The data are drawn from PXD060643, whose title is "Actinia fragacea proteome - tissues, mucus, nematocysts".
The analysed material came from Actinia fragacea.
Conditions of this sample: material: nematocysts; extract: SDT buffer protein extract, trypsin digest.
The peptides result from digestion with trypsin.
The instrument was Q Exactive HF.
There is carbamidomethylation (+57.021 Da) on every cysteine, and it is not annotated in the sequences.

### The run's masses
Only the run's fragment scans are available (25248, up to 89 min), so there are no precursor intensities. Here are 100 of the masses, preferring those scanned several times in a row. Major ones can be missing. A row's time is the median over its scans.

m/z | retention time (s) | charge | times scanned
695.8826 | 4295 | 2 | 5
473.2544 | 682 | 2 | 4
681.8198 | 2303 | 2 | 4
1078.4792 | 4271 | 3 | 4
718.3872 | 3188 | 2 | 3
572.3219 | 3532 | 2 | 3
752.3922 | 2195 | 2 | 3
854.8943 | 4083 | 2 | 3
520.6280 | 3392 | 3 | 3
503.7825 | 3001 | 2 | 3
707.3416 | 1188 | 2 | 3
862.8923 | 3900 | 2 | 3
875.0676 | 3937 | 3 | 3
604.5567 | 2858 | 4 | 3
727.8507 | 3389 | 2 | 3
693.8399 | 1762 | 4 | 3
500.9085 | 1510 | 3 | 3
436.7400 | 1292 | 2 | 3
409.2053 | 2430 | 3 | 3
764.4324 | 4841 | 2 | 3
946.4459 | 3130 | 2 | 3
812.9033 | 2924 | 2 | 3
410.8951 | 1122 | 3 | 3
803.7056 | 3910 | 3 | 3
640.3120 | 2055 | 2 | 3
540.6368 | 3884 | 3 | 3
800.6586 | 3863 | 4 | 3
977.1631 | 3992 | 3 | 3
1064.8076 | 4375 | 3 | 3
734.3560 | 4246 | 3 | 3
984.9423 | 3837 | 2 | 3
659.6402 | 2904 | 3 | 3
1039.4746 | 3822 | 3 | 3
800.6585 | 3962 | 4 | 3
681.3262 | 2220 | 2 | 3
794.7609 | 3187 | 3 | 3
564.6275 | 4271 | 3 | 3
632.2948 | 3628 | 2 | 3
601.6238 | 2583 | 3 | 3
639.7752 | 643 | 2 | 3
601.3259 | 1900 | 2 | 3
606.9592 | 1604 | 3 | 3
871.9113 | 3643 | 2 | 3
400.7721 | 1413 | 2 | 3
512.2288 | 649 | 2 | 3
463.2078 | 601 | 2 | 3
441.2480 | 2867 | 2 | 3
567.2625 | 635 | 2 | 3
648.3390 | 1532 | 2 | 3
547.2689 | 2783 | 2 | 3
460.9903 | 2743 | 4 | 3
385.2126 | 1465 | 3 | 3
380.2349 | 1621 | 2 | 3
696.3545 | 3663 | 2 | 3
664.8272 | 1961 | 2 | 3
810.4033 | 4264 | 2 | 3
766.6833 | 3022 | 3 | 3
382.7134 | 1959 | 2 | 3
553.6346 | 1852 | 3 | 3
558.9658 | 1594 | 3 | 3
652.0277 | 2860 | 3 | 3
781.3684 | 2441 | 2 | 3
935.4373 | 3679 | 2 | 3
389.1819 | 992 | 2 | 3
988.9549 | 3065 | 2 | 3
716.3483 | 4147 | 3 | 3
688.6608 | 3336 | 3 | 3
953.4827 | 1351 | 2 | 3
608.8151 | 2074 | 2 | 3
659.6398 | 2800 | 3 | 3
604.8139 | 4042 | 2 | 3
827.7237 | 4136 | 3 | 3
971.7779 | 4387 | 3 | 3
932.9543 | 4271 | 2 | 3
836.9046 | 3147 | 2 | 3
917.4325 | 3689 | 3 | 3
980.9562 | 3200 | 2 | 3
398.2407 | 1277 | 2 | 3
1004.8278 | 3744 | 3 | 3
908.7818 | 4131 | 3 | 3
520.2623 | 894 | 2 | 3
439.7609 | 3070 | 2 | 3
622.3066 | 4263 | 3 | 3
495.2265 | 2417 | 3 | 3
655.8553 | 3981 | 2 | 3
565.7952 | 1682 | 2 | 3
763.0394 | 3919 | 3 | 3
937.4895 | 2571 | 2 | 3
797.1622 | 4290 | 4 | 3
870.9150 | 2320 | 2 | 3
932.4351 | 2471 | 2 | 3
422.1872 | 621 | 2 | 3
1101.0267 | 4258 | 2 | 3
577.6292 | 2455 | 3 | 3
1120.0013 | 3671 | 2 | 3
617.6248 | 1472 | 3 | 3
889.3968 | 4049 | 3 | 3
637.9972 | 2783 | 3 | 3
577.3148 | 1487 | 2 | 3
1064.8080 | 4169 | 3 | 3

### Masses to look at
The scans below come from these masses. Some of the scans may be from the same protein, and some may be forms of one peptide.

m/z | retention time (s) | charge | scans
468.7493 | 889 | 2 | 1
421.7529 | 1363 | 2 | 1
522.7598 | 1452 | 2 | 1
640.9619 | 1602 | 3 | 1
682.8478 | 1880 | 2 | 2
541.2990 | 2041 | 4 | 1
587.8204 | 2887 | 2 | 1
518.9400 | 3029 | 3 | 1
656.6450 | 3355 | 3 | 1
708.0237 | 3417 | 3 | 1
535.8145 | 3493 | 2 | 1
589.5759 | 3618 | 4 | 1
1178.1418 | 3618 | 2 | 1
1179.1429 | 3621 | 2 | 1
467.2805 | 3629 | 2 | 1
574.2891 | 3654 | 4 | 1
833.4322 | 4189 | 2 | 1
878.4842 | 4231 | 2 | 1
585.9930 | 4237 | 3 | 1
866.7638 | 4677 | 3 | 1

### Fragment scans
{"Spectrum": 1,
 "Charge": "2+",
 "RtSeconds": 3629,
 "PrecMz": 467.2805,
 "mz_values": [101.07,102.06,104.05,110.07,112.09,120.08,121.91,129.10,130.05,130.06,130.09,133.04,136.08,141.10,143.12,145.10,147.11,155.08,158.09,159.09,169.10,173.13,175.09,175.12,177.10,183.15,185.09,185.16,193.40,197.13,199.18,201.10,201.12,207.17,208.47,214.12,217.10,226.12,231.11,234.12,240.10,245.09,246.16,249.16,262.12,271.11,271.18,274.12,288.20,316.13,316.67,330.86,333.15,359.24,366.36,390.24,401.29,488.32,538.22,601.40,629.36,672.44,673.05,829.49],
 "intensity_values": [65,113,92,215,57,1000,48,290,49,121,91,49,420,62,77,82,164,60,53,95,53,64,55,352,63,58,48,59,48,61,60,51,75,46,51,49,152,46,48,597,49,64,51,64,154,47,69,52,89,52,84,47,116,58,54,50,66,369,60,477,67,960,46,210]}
What each peak is:
175.12 y1+ +R
288.20 y2+ +L
401.29 y3+ +L
488.32 y4+ +S
601.40 y5+ +L
672.44 y6+ +A
262.12 b2+ +NF
333.15 b3+ +A
158.09 y1-NH3+
271.18 y2-NH3+
245.09 b2-NH3+
316.13 b3-NH3+
234.12 a2+
173.13 internal-LS-CO
201.12 internal-LS
112.09 R-NH3 immonium
120.08 F immonium
Peptide matches:
- NFALSLLR: 0.99

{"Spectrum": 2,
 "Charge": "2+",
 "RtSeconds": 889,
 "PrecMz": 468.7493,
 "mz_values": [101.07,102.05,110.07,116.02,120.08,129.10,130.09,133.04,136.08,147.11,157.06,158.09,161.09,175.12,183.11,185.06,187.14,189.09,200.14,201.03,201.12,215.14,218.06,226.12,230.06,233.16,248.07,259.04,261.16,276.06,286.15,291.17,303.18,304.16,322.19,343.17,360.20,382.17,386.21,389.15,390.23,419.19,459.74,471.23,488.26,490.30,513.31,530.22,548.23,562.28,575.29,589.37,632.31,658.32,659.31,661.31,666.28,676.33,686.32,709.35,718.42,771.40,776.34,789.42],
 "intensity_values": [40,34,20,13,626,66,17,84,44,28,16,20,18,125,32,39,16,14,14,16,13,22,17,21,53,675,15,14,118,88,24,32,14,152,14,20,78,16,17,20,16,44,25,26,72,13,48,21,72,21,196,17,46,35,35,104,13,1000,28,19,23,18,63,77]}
What each peak is:
175.12 y1+ +R
303.18 y2+ +Q
360.20 y3+ +G
488.26 y4+ +Q
575.29 y5+ +S
676.33 y6+ +T
789.42 y7+ +I
261.16 b2+ +FI
158.09 y1-NH3+
286.15 y2-NH3+
343.17 y3-NH3+
471.23 y4-NH3+
658.32 y6-H2O+
659.31 y6-NH3+
771.40 y7-H2O+
386.21 y7-H2O++
233.16 a2+
459.74 precursor-H2O++
161.09 internal-TS-CO
187.14 internal-IT-CO
189.09 internal-TS
215.14 internal-IT
101.07 Q immonium
120.08 F immonium
Peptide matches:
- FITSQGQR: 0.99
Probably co-isolated: CDLEDER/2 at m/z 468.69, with b2+ 276.06, y2+ 304.16, b3+ 389.15, y3+ 419.19, y4+ 548.23, y5+ 661.31, y6+ 776.34

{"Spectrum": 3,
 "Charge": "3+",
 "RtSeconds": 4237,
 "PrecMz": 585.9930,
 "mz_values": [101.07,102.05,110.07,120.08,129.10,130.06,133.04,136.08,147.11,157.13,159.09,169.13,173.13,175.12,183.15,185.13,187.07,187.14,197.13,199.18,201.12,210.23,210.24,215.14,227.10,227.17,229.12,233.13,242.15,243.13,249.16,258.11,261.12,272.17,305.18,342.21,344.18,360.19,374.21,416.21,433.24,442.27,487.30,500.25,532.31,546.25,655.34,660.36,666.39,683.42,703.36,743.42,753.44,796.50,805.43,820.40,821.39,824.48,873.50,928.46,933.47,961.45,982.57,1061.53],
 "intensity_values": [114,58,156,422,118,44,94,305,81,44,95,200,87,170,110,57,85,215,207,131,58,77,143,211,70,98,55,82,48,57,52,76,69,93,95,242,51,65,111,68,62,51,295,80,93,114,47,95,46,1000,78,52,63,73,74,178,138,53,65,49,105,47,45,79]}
What each peak is:
175.12 y1+ +R
374.21 y3+ +AQ
487.30 y4+ +I
683.42 y6+ +PV
342.21 y6++
796.50 y7+ +L
982.57 y9+ +DA
215.14 b2+ +TL
344.18 b3+ +E
703.36 b6+ +PYV
666.39 y6-NH3+
197.13 b2-H2O+
187.14 a2+
157.13 internal-AL-CO
185.13 internal-AL
187.07 internal-AD
227.10 internal-EP
233.13 internal-PY-CO
243.13 internal-LE
258.11 internal-ADA
261.12 internal-PY
360.19 internal-PYV
546.25 internal-PYVAD
101.07 Q immonium
102.05 E immonium
136.08 Y immonium
Peptide matches:
- TLEPYVADALPVIAQR: 0.99

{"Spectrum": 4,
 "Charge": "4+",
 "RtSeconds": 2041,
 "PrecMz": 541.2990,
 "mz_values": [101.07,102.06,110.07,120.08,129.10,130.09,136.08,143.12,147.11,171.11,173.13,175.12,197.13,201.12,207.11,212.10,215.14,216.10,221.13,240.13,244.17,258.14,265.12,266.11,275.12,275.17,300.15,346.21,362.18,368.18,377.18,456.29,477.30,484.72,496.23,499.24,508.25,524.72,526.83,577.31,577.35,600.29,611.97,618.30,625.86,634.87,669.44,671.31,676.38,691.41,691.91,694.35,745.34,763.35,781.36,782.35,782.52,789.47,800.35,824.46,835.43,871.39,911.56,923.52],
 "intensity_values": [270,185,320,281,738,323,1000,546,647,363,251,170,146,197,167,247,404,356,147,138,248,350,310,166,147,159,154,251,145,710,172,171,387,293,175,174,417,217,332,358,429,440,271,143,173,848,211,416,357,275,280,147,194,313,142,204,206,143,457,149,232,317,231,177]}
What each peak is:
147.11 y1+ +K
275.17 y2+ +Q
346.21 y3+ +A
477.30 y9++
526.83 y10++ +V
577.35 y11++ +T
634.87 y12++ +D
691.41 y13++ +L
618.30 b5+
781.36 b6+ +Y
129.10 y1-H2O+
130.09 y1-NH3+
258.14 y2-NH3+
625.86 y12-H2O++
362.18 b3-H2O+
499.24 b4-H2O+
600.29 b5-H2O+
763.35 b6-H2O+
496.23 b8-H2O++
102.06 a1+
215.14 a2+
143.12 internal-VA-CO
171.11 internal-VA
173.13 internal-TV-CO
197.13 internal-PV
201.12 internal-TV
265.12 internal-TY
275.12 internal-HH
101.07 Q immonium
110.07 H immonium
136.08 Y immonium
691.91 y13++ isotope
Peptide matches:
- ELHHTYLDTVGRPVVVAQK: 0.99
Probably co-isolated: NPAEYFADR/2 at m/z 541.75, with y1+ 175.12, b2+ 212.10, y4+ 508.25, y5+ 671.31, y6+ 800.35, y7+ 871.39

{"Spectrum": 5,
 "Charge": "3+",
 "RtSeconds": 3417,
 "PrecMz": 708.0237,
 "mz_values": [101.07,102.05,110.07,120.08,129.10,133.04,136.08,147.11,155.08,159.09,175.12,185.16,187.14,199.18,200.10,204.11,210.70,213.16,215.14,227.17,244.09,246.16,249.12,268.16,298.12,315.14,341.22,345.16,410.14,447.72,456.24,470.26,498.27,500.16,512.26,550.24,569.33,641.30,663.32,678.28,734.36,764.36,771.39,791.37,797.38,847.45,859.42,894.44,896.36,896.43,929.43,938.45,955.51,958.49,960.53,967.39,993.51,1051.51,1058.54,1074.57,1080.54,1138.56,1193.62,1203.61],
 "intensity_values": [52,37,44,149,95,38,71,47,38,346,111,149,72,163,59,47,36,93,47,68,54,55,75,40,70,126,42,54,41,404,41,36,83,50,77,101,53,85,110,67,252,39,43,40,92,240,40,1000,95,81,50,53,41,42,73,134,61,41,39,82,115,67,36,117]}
What each peak is:
175.12 y1+ +R
246.16 y2+ +A
512.26 y4+ +HE
641.30 y5+ +E
797.38 y7+ +GV
894.44 y8+ +P
447.72 y8++
993.51 y9+ +V
1080.54 y10+ +S
1193.62 y11+ +L
791.37 y15++
227.17 b2+ +IL
929.43 b8+
199.18 a2+
155.08 internal-PG
315.14 internal-WQ
101.07 Q immonium
102.05 E immonium
110.07 H immonium
159.09 W immonium
Peptide matches:
- ILWQGSEDLSVPGVEHEAR: 0.99

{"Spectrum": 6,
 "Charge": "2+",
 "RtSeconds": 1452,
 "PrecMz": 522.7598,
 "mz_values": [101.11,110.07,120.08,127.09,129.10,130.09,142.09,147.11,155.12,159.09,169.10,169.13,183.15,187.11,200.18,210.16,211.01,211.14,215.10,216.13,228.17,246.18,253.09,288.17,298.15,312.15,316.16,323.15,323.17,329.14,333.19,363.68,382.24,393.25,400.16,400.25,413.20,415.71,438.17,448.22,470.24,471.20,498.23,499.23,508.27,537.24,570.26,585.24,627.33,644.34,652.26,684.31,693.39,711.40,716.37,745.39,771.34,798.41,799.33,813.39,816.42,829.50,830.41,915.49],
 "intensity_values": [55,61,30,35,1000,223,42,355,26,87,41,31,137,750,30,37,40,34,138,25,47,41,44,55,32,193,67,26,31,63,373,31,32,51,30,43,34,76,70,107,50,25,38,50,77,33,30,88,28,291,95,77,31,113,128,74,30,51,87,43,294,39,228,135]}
What each peak is:
147.11 y1+ +K
246.18 y2+ +V
393.25 y3+ +F
508.27 y4+ +D
323.17 y5++ +H
716.37 y6+ +A
830.41 y7+ +N
415.71 y7++
215.10 b2+ +DV
329.14 b3+ +N
537.24 b5+ +AH
652.26 b6+ +D
799.33 b7+ +F
129.10 y1-H2O+
130.09 y1-NH3+
228.17 y2-H2O+
627.33 y5-H2O+
813.39 y7-NH3+
187.11 a2+
771.34 a7+
323.15 internal-NAH
400.16 internal-HDF
438.17 internal-NAHD
471.20 internal-AHDF
499.23 internal-HDFV
101.11 K immonium
110.07 H immonium
120.08 F immonium
Peptide matches:
- DVNAHDFVK: 0.99

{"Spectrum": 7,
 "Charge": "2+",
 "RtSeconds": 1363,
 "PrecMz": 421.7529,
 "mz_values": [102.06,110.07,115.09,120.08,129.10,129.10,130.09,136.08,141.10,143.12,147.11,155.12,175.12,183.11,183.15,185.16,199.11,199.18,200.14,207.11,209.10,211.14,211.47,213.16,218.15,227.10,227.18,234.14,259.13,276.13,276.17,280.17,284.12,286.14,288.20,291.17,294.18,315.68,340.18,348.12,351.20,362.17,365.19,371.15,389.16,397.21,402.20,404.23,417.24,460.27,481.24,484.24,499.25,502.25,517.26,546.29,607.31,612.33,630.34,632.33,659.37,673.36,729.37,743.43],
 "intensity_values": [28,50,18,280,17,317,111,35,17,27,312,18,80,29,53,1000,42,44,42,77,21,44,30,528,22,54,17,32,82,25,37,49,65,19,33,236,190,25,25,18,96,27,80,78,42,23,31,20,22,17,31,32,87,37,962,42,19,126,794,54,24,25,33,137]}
What each peak is:
147.11 y1+ +K
234.14 y2+ +S
291.17 y3+ +G
517.26 y5+ +PE
259.13 y5++
630.34 y6+ +L
315.68 y6++
743.43 y7+ +I
213.16 b2+ +VI
129.10 y1-H2O+
130.09 y1-NH3+
402.20 y4-H2O+
499.25 y5-H2O+
612.33 y6-H2O+
185.16 a2+
183.15 internal-LP-CO
199.11 internal-PE-CO
199.18 internal-IL-CO
211.14 internal-LP
227.10 internal-PE
227.18 internal-IL
284.12 internal-PEG
340.18 internal-LPE
371.15 internal-PEGS
397.21 internal-LPEG
102.06 E immonium
Peptide matches:
- VILPEGSK: 0.98

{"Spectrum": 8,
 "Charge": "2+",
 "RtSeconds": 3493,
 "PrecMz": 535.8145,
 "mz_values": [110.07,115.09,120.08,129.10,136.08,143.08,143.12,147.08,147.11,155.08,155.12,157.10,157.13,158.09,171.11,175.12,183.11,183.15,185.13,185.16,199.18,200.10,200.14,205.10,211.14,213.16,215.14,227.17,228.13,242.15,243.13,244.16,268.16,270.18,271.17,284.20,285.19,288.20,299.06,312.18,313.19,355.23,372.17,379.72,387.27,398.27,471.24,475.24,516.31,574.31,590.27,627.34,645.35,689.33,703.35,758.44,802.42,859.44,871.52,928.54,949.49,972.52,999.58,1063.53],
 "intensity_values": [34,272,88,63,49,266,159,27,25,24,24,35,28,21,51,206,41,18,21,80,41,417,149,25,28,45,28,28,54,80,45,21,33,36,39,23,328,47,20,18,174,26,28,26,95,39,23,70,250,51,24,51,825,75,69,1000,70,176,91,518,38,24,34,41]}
What each peak is: none made
Peptide matches: none found

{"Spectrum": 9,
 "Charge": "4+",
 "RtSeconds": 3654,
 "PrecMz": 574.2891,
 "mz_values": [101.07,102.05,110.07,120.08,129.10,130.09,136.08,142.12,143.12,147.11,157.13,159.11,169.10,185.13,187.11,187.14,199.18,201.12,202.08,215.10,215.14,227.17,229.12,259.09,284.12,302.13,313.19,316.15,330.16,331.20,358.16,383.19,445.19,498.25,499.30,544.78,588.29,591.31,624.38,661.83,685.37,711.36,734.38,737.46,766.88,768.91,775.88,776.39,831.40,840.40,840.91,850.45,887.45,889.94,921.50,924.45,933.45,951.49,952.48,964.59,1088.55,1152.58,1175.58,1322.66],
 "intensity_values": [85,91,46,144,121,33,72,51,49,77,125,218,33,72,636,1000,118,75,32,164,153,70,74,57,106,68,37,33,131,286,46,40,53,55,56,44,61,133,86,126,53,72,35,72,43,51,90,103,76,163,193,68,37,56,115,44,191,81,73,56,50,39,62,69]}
What each peak is:
147.11 y1+ +K
331.20 y3+ +PS
591.31 y5+ +PY
850.45 y7+ +MK
951.49 y8+ +T
1088.55 y9+ +H
544.78 y9++
1175.58 y10+ +S
588.29 y10++
1322.66 y11+ +F
661.83 y11++
711.36 y12++ +V
775.88 y13++ +E
840.40 y14++ +E
889.94 y15++ +V
933.45 y16++ +S
215.14 b2+ +TI
330.16 b3+ +D
129.10 y1-H2O+
130.09 y1-NH3+
313.19 y3-H2O+
766.88 y13-H2O++
831.40 y14-H2O++
924.45 y16-H2O++
498.25 b5-H2O+
187.14 a2+
159.11 internal-VS-CO
169.10 internal-VS-H2O
187.11 internal-VS
201.12 internal-ID-CO
215.10 internal-DV
229.12 internal-ID
259.09 internal-EE
284.12 internal-DVS-H2O
302.13 internal-DVS
316.15 internal-SVE
358.16 internal-VEE
445.19 internal-SVEE
102.05 E immonium
110.07 H immonium
120.08 F immonium
136.08 Y immonium
776.39 y13++ isotope
840.91 y14++ isotope
Peptide matches:
- TIDVSVEEVFSHTMKPYPSK: 0.99

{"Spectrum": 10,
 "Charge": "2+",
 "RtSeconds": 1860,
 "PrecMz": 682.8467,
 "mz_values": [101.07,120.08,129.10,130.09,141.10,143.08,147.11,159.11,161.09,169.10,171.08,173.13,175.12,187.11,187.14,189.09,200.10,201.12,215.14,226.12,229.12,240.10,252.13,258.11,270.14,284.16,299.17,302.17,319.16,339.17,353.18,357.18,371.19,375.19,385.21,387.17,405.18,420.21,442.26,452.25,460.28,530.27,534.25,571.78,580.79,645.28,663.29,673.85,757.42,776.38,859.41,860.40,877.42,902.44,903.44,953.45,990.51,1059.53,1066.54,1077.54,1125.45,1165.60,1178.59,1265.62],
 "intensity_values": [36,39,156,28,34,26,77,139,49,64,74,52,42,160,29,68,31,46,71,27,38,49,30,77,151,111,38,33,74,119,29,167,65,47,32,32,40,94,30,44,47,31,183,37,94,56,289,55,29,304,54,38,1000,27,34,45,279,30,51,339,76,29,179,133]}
What each peak is:
147.11 y1+ +K
319.16 y3+ +GD
420.21 y4+ +T
534.25 y5+ +N
663.29 y6+ +E
776.38 y7+ +L
877.42 y8+ +T
990.51 y9+ +I
1077.54 y10+ +S
1178.59 y11+ +T
1265.62 y12+ +S
187.11 b2+ +VS
375.19 b4+ +TS
129.10 y1-H2O+
130.09 y1-NH3+
645.28 y6-H2O+
859.41 y8-H2O+
860.40 y8-NH3+
1059.53 y10-H2O+
530.27 y10-H2O++
580.79 y11-H2O++
169.10 b2-H2O+
270.14 b3-H2O+
357.18 b4-H2O+
159.11 a2+
161.09 internal-ST-CO
171.08 internal-ST-H2O
173.13 internal-SI-CO
187.14 internal-IT-CO
189.09 internal-ST
201.12 internal-SI
215.14 internal-IT
284.16 internal-TSI-H2O
302.17 internal-TSI
Peptide matches:
- VSTSITLENTGDK: 0.99

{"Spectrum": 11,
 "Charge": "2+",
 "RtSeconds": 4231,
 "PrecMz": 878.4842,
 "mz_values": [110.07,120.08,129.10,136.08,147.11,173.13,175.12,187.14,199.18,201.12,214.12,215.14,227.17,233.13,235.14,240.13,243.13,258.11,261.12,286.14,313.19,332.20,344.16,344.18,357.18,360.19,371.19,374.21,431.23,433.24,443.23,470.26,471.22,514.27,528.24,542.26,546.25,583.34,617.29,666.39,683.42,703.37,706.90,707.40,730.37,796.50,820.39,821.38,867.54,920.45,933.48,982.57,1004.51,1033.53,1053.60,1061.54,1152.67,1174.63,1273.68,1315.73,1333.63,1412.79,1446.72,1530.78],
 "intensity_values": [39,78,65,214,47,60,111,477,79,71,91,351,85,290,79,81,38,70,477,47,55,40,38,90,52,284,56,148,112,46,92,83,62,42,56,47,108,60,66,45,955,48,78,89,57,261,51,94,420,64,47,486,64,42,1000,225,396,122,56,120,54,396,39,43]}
The same neutral mass as scan 3, in a different charge state and at about the same time. The peaks in common include scan 3's b2+, b3+, b6+, y1+, y3+, y6+, y7+ and y9+.
What each peak is:
175.12 y1+ +R
374.21 y3+ +AQ
683.42 y6+ +PVI
796.50 y7+ +L
867.54 y8+ +A
982.57 y9+ +D
1053.60 y10+ +A
1152.67 y11+ +V
1315.73 y12+ +Y
1412.79 y13+ +P
706.90 y13++
215.14 b2+ +TL
344.18 b3+ +E
703.37 b6+ +PYV
666.39 y6-NH3+
187.14 a2+
233.13 internal-PY-CO
243.13 internal-LE
258.11 internal-ADA
261.12 internal-PY
286.14 internal-VAD
313.19 internal-IAQ
357.18 internal-VADA
360.19 internal-PYV
371.19 internal-ADAL
431.23 internal-PYVA
546.25 internal-PYVAD
617.29 internal-PYVADA
136.08 Y immonium
707.40 y13++ isotope
Peptide matches:
- TLEPYVADALPVIAQR: 0.99

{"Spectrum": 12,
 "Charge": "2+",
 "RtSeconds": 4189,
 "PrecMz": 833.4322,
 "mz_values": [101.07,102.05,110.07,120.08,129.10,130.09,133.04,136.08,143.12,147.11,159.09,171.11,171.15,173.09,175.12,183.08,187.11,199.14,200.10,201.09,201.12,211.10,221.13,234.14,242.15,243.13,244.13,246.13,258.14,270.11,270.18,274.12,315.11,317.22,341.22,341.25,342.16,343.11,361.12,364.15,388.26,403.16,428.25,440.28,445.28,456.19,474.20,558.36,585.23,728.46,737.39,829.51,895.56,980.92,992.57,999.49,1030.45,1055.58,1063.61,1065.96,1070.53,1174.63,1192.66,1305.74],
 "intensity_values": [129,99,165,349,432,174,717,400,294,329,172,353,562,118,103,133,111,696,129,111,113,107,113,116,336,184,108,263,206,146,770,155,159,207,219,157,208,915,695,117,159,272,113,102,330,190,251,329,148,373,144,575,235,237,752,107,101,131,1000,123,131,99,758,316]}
What each peak is:
147.11 y1+ +K
317.22 y3+ +GL
445.28 y4+ +Q
558.36 y5+ +I
728.46 y7+ +GI
829.51 y8+ +T
992.57 y9+ +Y
1063.61 y10+ +A
1192.66 y11+ +E
1305.74 y12+ +L
201.09 b2+ +EA
361.12 b3+ +C
474.20 b4+ +L
129.10 y1-H2O+
130.09 y1-NH3+
428.25 y4-NH3+
1174.63 y11-H2O+
183.08 b2-H2O+
343.11 b3-H2O+
456.19 b4-H2O+
585.23 b5-H2O+
102.05 a1+
173.09 a2+
143.12 internal-GI-CO
171.11 internal-GI
242.15 internal-IQ
243.13 internal-LE
246.13 internal-CL-CO
274.12 internal-CL
364.15 internal-EAY
403.16 internal-CLE
101.07 Q immonium
133.04 C(cam) immonium
136.08 Y immonium
Peptide matches:
- EACLEAYTGIIQGLK: 0.99
Probably co-isolated: VVAVAVDGSDYSEHAFDWYLQK/3 at m/z 833.73, with b2+ 199.14, b3+ 270.18, y3+ 388.26, b5+ 440.28, y5+ 737.39, y7+ 999.49, y8+ 1070.53

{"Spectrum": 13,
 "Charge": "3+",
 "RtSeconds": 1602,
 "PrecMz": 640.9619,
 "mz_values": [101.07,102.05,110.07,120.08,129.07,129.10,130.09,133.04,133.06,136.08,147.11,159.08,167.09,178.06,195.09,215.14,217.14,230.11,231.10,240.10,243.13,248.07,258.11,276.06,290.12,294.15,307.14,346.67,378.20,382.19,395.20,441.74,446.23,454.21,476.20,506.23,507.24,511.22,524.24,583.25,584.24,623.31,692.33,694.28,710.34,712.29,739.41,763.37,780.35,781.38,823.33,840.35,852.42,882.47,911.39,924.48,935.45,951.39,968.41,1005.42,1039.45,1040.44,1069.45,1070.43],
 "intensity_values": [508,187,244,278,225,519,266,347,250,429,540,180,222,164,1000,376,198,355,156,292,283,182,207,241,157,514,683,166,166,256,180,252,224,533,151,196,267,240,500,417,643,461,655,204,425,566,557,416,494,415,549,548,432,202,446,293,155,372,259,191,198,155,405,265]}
What each peak is:
147.11 y1+ +K
307.14 y2+ +C
454.21 y3+ +F
583.25 y4+ +E
712.29 y5+ +E
840.35 y6+ +Q
968.41 y7+ +Q
1069.45 y8+ +T
195.09 b2+ +GH
294.15 b3+ +V
395.20 b4+ +T
524.24 b5+ +E
623.31 b6+ +V
710.34 b7+ +S
781.38 b8+ +A
852.42 b9+ +A
129.10 y1-H2O+
130.09 y1-NH3+
290.12 y2-NH3+
694.28 y5-H2O+
823.33 y6-NH3+
951.39 y7-NH3+
506.23 b5-H2O+
692.33 b7-H2O+
346.67 b7-H2O++
763.37 b8-H2O+
382.19 b8-H2O++
935.45 b10-H2O+
167.09 a2+
159.08 internal-SA
230.11 internal-TQ
231.10 internal-TE
240.10 internal-QE-H2O
258.11 internal-QE
101.07 Q immonium
102.05 E immonium
110.07 H immonium
120.08 F immonium
133.04 C(cam) immonium
Peptide matches:
- GHVTEVSAATQQEEFCK: 0.99

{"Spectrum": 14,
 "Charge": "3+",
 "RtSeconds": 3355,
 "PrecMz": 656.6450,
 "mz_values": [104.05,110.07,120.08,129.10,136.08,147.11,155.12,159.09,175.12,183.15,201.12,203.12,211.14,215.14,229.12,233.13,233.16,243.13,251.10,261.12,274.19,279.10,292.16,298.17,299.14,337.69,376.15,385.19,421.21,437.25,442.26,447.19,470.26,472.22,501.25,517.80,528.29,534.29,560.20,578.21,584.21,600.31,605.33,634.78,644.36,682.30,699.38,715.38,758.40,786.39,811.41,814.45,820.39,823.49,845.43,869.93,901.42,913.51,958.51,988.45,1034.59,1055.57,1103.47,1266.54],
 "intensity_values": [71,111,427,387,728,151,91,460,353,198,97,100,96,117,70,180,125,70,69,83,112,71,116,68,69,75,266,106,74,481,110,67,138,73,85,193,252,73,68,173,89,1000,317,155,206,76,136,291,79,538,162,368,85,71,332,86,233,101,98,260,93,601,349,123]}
What each peak is:
175.12 y1+ +R
274.19 y2+ +V
437.25 y3+ +Y
600.31 y4+ +Y
786.39 y5+ +W
901.42 y6+ +D
988.45 y7+ +S
1103.47 y8+ +D
1266.54 y9+ +Y
682.30 y10++ +P
292.16 b2+ +YK
421.21 b3+ +E
534.29 b4+ +L
605.33 b5+ +A
385.19 y5-NH3++
215.14 internal-EL-CO
233.13 internal-PY-CO
243.13 internal-EL
251.10 internal-YD-CO
261.12 internal-PY
279.10 internal-YD
376.15 internal-PYD
442.26 internal-KELA
447.19 internal-APYD
578.21 internal-PYDSD
136.08 Y immonium
159.09 W immonium
Peptide matches:
- YKELAPYDSDWYYVR: 0.99

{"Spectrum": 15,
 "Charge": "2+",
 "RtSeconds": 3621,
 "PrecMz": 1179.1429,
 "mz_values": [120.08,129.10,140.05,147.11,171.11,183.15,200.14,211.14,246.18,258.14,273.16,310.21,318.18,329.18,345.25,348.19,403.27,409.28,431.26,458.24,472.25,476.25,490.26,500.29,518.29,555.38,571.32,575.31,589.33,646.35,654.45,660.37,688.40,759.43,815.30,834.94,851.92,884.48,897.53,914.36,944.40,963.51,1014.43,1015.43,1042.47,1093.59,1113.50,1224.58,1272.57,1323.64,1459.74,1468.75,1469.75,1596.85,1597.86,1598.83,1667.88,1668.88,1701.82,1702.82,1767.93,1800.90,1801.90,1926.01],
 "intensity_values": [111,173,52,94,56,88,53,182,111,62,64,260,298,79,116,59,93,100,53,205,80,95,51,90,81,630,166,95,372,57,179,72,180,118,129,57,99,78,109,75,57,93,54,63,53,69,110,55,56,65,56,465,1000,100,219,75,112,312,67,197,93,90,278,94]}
What each peak is:
147.11 y1+ +K
246.18 y2+ +V
345.25 y3+ +V
555.38 y5+ +PL
654.45 y6+ +V
897.53 y8+ +QD
1468.75 y13+
1596.85 y14+ +K
1667.88 y15+ +A
171.11 b2+ +VA
318.18 b3+ +F
431.26 b4+ +I
518.29 b5+ +S
589.33 b6+ +A
688.40 b7+ +V
759.43 b8+ +A
1701.82 b16+
1800.90 b17+ +V
129.10 y1-H2O+
500.29 b5-H2O+
571.32 b6-H2O+
403.27 a4+
183.15 internal-PL-CO
200.14 internal-AK
211.14 internal-PL
258.14 internal-SAV
310.21 internal-VPL
329.18 internal-SAVA
348.19 internal-FIS
409.28 internal-VPLV
120.08 F immonium
1469.75 y13+ isotope
1597.86 y14+ isotope
1668.88 y15+ isotope
1702.82 b16+ isotope
1801.90 b17+ isotope
Peptide matches:
- VAFISAVAKPETEDQDVPLVVK with an M+2 precursor: 0.80
- VAFISAVAKPETEDQ[Deamidated]DVPLVVK with an M+1 precursor: 0.20
A deamidated peptide is hard to tell from a heavier isotope of the unmodified one.

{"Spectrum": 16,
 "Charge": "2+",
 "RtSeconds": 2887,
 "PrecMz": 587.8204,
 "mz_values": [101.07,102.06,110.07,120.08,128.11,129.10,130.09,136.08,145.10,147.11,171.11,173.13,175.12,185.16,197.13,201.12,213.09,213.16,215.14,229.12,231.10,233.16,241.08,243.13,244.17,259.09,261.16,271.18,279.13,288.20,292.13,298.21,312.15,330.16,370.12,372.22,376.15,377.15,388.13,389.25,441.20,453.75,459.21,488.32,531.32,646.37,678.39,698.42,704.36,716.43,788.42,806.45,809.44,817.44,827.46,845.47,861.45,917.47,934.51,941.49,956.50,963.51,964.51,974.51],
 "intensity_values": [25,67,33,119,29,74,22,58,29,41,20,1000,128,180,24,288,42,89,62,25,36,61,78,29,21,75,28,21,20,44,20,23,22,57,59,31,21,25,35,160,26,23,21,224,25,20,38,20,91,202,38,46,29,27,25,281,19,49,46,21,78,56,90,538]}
What each peak is:
175.12 y1+ +R
288.20 y2+ +L
389.25 y3+ +T
488.32 y4+ +V
716.43 y6+ +EV
845.47 y7+ +E
974.51 y8+ +E
201.12 b2+ +SI
330.16 b3+ +E
459.21 b4+ +E
271.18 y2-NH3+
372.22 y3-NH3+
698.42 y6-H2O+
827.46 y7-H2O+
956.50 y8-H2O+
312.15 b3-H2O+
441.20 b4-H2O+
173.13 a2+
197.13 internal-TL-H2O
215.14 internal-TL
229.12 internal-EV
231.10 internal-EE-CO
241.08 internal-EE-H2O
243.13 internal-IE
259.09 internal-EE
370.12 internal-EEE-H2O
388.13 internal-EEE
102.06 E immonium
Peptide matches:
- SIEEEVVTLR: 0.99

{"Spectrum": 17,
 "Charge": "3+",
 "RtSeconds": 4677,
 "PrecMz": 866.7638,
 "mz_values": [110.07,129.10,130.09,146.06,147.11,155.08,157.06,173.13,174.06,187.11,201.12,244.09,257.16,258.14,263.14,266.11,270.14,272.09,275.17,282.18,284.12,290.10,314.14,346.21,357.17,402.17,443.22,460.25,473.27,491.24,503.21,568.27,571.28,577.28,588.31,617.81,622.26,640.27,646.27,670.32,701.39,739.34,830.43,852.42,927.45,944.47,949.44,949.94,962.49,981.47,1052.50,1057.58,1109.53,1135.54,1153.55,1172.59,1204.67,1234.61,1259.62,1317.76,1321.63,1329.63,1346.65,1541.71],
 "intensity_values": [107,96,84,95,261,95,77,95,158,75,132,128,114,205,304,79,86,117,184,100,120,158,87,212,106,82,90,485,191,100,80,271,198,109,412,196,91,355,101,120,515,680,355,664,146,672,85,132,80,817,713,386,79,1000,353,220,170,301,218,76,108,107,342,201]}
What each peak is:
147.11 y1+ +K
275.17 y2+ +Q
346.21 y3+ +A
460.25 y4+ +N
588.31 y5+ +Q
701.39 y6+ +L
830.43 y7+ +E
944.47 y8+ +N
1172.59 y10+ +DL
1259.62 y11+ +S
1346.65 y12+ +S
174.06 b1+ +[Acetyl]-M
402.17 b3+ +DL
503.21 b4+ +T
640.27 b5+ +H
739.34 b6+ +V
852.42 b7+ +L
981.47 b8+ +E
491.24 b8++
1052.50 b9+ +A
1153.55 b10+ +T
577.28 b10++
1541.71 b14+
949.44 b17++ +LNE
129.10 y1-H2O+
130.09 y1-NH3+
257.16 y2-H2O+
258.14 y2-NH3+
443.22 y4-NH3+
571.28 y5-NH3+
927.45 y8-NH3+
1329.63 y12-NH3+
622.26 b5-H2O+
1135.54 b10-H2O+
568.27 b10-H2O++
1234.61 b11-H2O+
617.81 b11-H2O++
1321.63 b12-H2O+
146.06 a1+
173.13 internal-TV-CO
187.11 internal-VS
201.12 internal-TV
244.09 internal-NE
272.09 internal-SSD-H2O
290.10 internal-SSD
314.14 internal-QNA
357.17 internal-LNE
110.07 H immonium
949.94 b17++ isotope
Peptide matches:
- [Acetyl]-MDLTHVLEATVSSDLNELQNAQK: 0.99

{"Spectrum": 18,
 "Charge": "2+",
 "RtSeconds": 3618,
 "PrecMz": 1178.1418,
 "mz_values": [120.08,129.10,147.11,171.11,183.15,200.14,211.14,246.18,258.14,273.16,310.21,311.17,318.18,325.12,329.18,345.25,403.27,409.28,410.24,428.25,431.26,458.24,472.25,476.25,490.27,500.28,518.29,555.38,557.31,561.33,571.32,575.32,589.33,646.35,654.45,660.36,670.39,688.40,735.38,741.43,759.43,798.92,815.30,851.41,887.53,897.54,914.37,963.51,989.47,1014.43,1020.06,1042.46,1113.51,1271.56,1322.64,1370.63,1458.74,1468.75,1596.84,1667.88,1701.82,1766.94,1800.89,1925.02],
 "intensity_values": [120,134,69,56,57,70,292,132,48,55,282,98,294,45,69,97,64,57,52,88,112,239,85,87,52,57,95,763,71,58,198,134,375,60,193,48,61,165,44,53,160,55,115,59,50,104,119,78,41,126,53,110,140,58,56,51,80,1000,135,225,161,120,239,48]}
What each peak is:
147.11 y1+ +K
246.18 y2+ +V
345.25 y3+ +V
555.38 y5+ +PL
654.45 y6+ +V
897.54 y8+ +QD
1468.75 y13+
1596.84 y14+ +K
798.92 y14++
1667.88 y15+ +A
1766.94 y16+ +V
1925.02 y18+ +SA
171.11 b2+ +VA
318.18 b3+ +F
431.26 b4+ +I
518.29 b5+ +S
589.33 b6+ +A
688.40 b7+ +V
759.43 b8+ +A
887.53 b9+ +K
1458.74 b14+
1701.82 b16+ +QD
851.41 b16++
1800.89 b17+ +V
129.10 y1-H2O+
500.28 b5-H2O+
571.32 b6-H2O+
670.39 b7-H2O+
741.43 b8-H2O+
403.27 a4+
561.33 a6+
183.15 internal-PL-CO
200.14 internal-AK
211.14 internal-PL
258.14 internal-SAV
310.21 internal-VPL
329.18 internal-SAVA
409.28 internal-VPLV
120.08 F immonium
Peptide matches:
- VAFISAVAKPETEDQDVPLVVK: 0.99

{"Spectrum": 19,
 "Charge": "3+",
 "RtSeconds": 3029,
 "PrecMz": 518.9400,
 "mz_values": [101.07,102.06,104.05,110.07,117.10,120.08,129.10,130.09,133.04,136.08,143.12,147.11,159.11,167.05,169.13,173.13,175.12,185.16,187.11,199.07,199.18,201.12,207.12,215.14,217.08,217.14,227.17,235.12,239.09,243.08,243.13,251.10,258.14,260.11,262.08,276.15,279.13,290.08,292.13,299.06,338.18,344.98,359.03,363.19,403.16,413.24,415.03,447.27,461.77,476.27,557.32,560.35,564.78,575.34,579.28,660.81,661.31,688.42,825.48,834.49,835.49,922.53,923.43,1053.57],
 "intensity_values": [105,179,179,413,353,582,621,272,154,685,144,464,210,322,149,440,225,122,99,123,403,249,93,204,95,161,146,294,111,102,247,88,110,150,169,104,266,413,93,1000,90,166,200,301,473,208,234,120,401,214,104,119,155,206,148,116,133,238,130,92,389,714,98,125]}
What each peak is:
147.11 y1+ +K
276.15 y2+ +E
363.19 y3+ +S
476.27 y4+ +I
575.34 y5+ +V
688.42 y6+ +L
825.48 y7+ +H
413.24 y7++
922.53 y8+ +P
461.77 y8++
1053.57 y9+ +M
260.11 b2+ +VC
129.10 y1-H2O+
130.09 y1-NH3+
258.14 y2-H2O+
557.32 y5-H2O+
403.16 internal-CEL
447.27 internal-PHLV
560.35 internal-PHLVI
102.06 E immonium
104.05 M immonium
110.07 H immonium
133.04 C(cam) immonium
Peptide matches:
- VCELMPHLVISEK: 0.99

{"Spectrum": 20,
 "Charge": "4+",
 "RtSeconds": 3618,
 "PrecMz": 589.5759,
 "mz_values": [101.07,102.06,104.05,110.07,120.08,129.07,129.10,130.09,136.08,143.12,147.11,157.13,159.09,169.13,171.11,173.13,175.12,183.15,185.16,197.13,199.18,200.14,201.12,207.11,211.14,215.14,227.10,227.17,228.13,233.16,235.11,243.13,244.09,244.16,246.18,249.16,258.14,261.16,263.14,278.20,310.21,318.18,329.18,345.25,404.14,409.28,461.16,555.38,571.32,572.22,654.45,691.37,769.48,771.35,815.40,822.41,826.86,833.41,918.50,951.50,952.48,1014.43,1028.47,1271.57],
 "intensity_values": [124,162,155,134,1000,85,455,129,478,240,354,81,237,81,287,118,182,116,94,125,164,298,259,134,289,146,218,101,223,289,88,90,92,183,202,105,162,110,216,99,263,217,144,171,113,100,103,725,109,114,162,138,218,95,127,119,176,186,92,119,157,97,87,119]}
Same neutral mass as scan 18, in a different charge state and at about the same time. The peaks in common include that scan's b2+, b3+, y1+, y2+, y3+, y5+ and y6+.
What each peak is:
147.11 y1+ +K
246.18 y2+ +V
345.25 y3+ +V
173.13 y3++
555.38 y5+ +PL
278.20 y5++
654.45 y6+ +V
769.48 y7+ +D
171.11 b2+ +VA
318.18 b3+ +F
129.10 y1-H2O+
130.09 y1-NH3+
143.12 a2+
258.14 internal-SAV
310.21 internal-VPL
329.18 internal-SAVA
409.28 internal-VPLV
572.22 internal-PETED
101.07 Q immonium
102.06 E immonium
120.08 F immonium
Peptide matches:
- VAFISAVAKPETEDQDVPLVVK: 0.90

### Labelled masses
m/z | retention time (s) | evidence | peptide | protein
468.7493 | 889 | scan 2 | FITSQGQR | 40S ribosomal protein S19-like (A0A6P8HV75)
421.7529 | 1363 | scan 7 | VILPEGSK | Dolichyl-diphosphooligosaccharide--protein glycosyltransferase subunit 1 (A0A6P8HEY9)
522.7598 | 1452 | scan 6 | DVNAHDFVK | 40S ribosomal protein S19-like (A0A6P8HV75)
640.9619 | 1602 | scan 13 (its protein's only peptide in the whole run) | GHVTEVSAATQQEEFCK | Xaa-Pro aminopeptidase 1-like isoform X1 (A0A6P8I7U4) (rests on one peptide)
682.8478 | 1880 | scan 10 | VSTSITLENTGDK | Dolichyl-diphosphooligosaccharide--protein glycosyltransferase subunit 1 (A0A6P8HEY9)
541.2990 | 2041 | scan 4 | ELHHTYLDTVGRPVVVAQK | Dolichyl-diphosphooligosaccharide--protein glycosyltransferase subunit 1 (A0A6P8HEY9)
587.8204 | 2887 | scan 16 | SIEEEVVTLR | Tumor protein D54-like isoform X2 (A0A6P8HK14)
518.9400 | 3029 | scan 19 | VCELMPHLVISEK | Importin subunit beta-1-like (A0A6P8HVS4)
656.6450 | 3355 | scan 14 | YKELAPYDSDWYYVR | 40S ribosomal protein S19-like (A0A6P8HV75)
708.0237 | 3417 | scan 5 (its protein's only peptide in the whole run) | ILWQGSEDLSVPGVEHEAR | Phosphodiesterase delta-like protein (A0A6P8ICW5) (rests on one peptide)
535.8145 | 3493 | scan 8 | unknown | -
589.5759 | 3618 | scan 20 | VAFISAVAKPETEDQDVPLVVK | Dolichyl-diphosphooligosaccharide--protein glycosyltransferase subunit 1 (A0A6P8HEY9)
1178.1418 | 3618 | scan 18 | VAFISAVAKPETEDQDVPLVVK | Dolichyl-diphosphooligosaccharide--protein glycosyltransferase subunit 1 (A0A6P8HEY9)
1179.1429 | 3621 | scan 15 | VAFISAVAKPETEDQDVPLVVK with an M+2 precursor (uncertain) | Dolichyl-diphosphooligosaccharide--protein glycosyltransferase subunit 1 (A0A6P8HEY9)
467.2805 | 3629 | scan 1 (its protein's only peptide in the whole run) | NFALSLLR | High affinity cationic amino acid transporter 1-like (A0A6P8HTD3) (rests on one peptide)
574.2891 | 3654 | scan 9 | TIDVSVEEVFSHTMKPYPSK | Dolichyl-diphosphooligosaccharide--protein glycosyltransferase subunit 1 (A0A6P8HEY9)
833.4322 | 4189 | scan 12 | EACLEAYTGIIQGLK | Importin subunit beta-1-like (A0A6P8HVS4)
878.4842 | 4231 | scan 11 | TLEPYVADALPVIAQR | Importin subunit beta-1-like (A0A6P8HVS4)
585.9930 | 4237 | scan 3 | TLEPYVADALPVIAQR | Importin subunit beta-1-like (A0A6P8HVS4)
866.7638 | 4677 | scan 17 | [Acetyl]-MDLTHVLEATVSSDLNELQNAQK | Importin subunit beta-1-like (A0A6P8HVS4)

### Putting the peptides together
- Scans 2, 6 and 14: 3 peptides of 40S ribosomal protein S19-like (LOC116295567, A0A6P8HV75, Actinia tenebrosa). These scans cover residues 9-17, 43-57 and 123-130 of its 144 residues.
- Scans 3, 11, 12, 17 and 19: 4 peptides of Importin subunit beta-1-like (LOC116293409, A0A6P8HVS4, Actinia tenebrosa). These scans cover residues 1-23, 402-417, 436-448 and 765-779 of its 877 residues.
- Scans 4, 7, 9, 10, 15, 18 and 20: 5 peptides of Dolichyl-diphosphooligosaccharide--protein glycosyltransferase subunit 1 (LOC116290634, A0A6P8HEY9, Actinia tenebrosa). These scans cover residues 48-60, 77-98, 124-143, 368-375 and 391-409 of its 603 residues.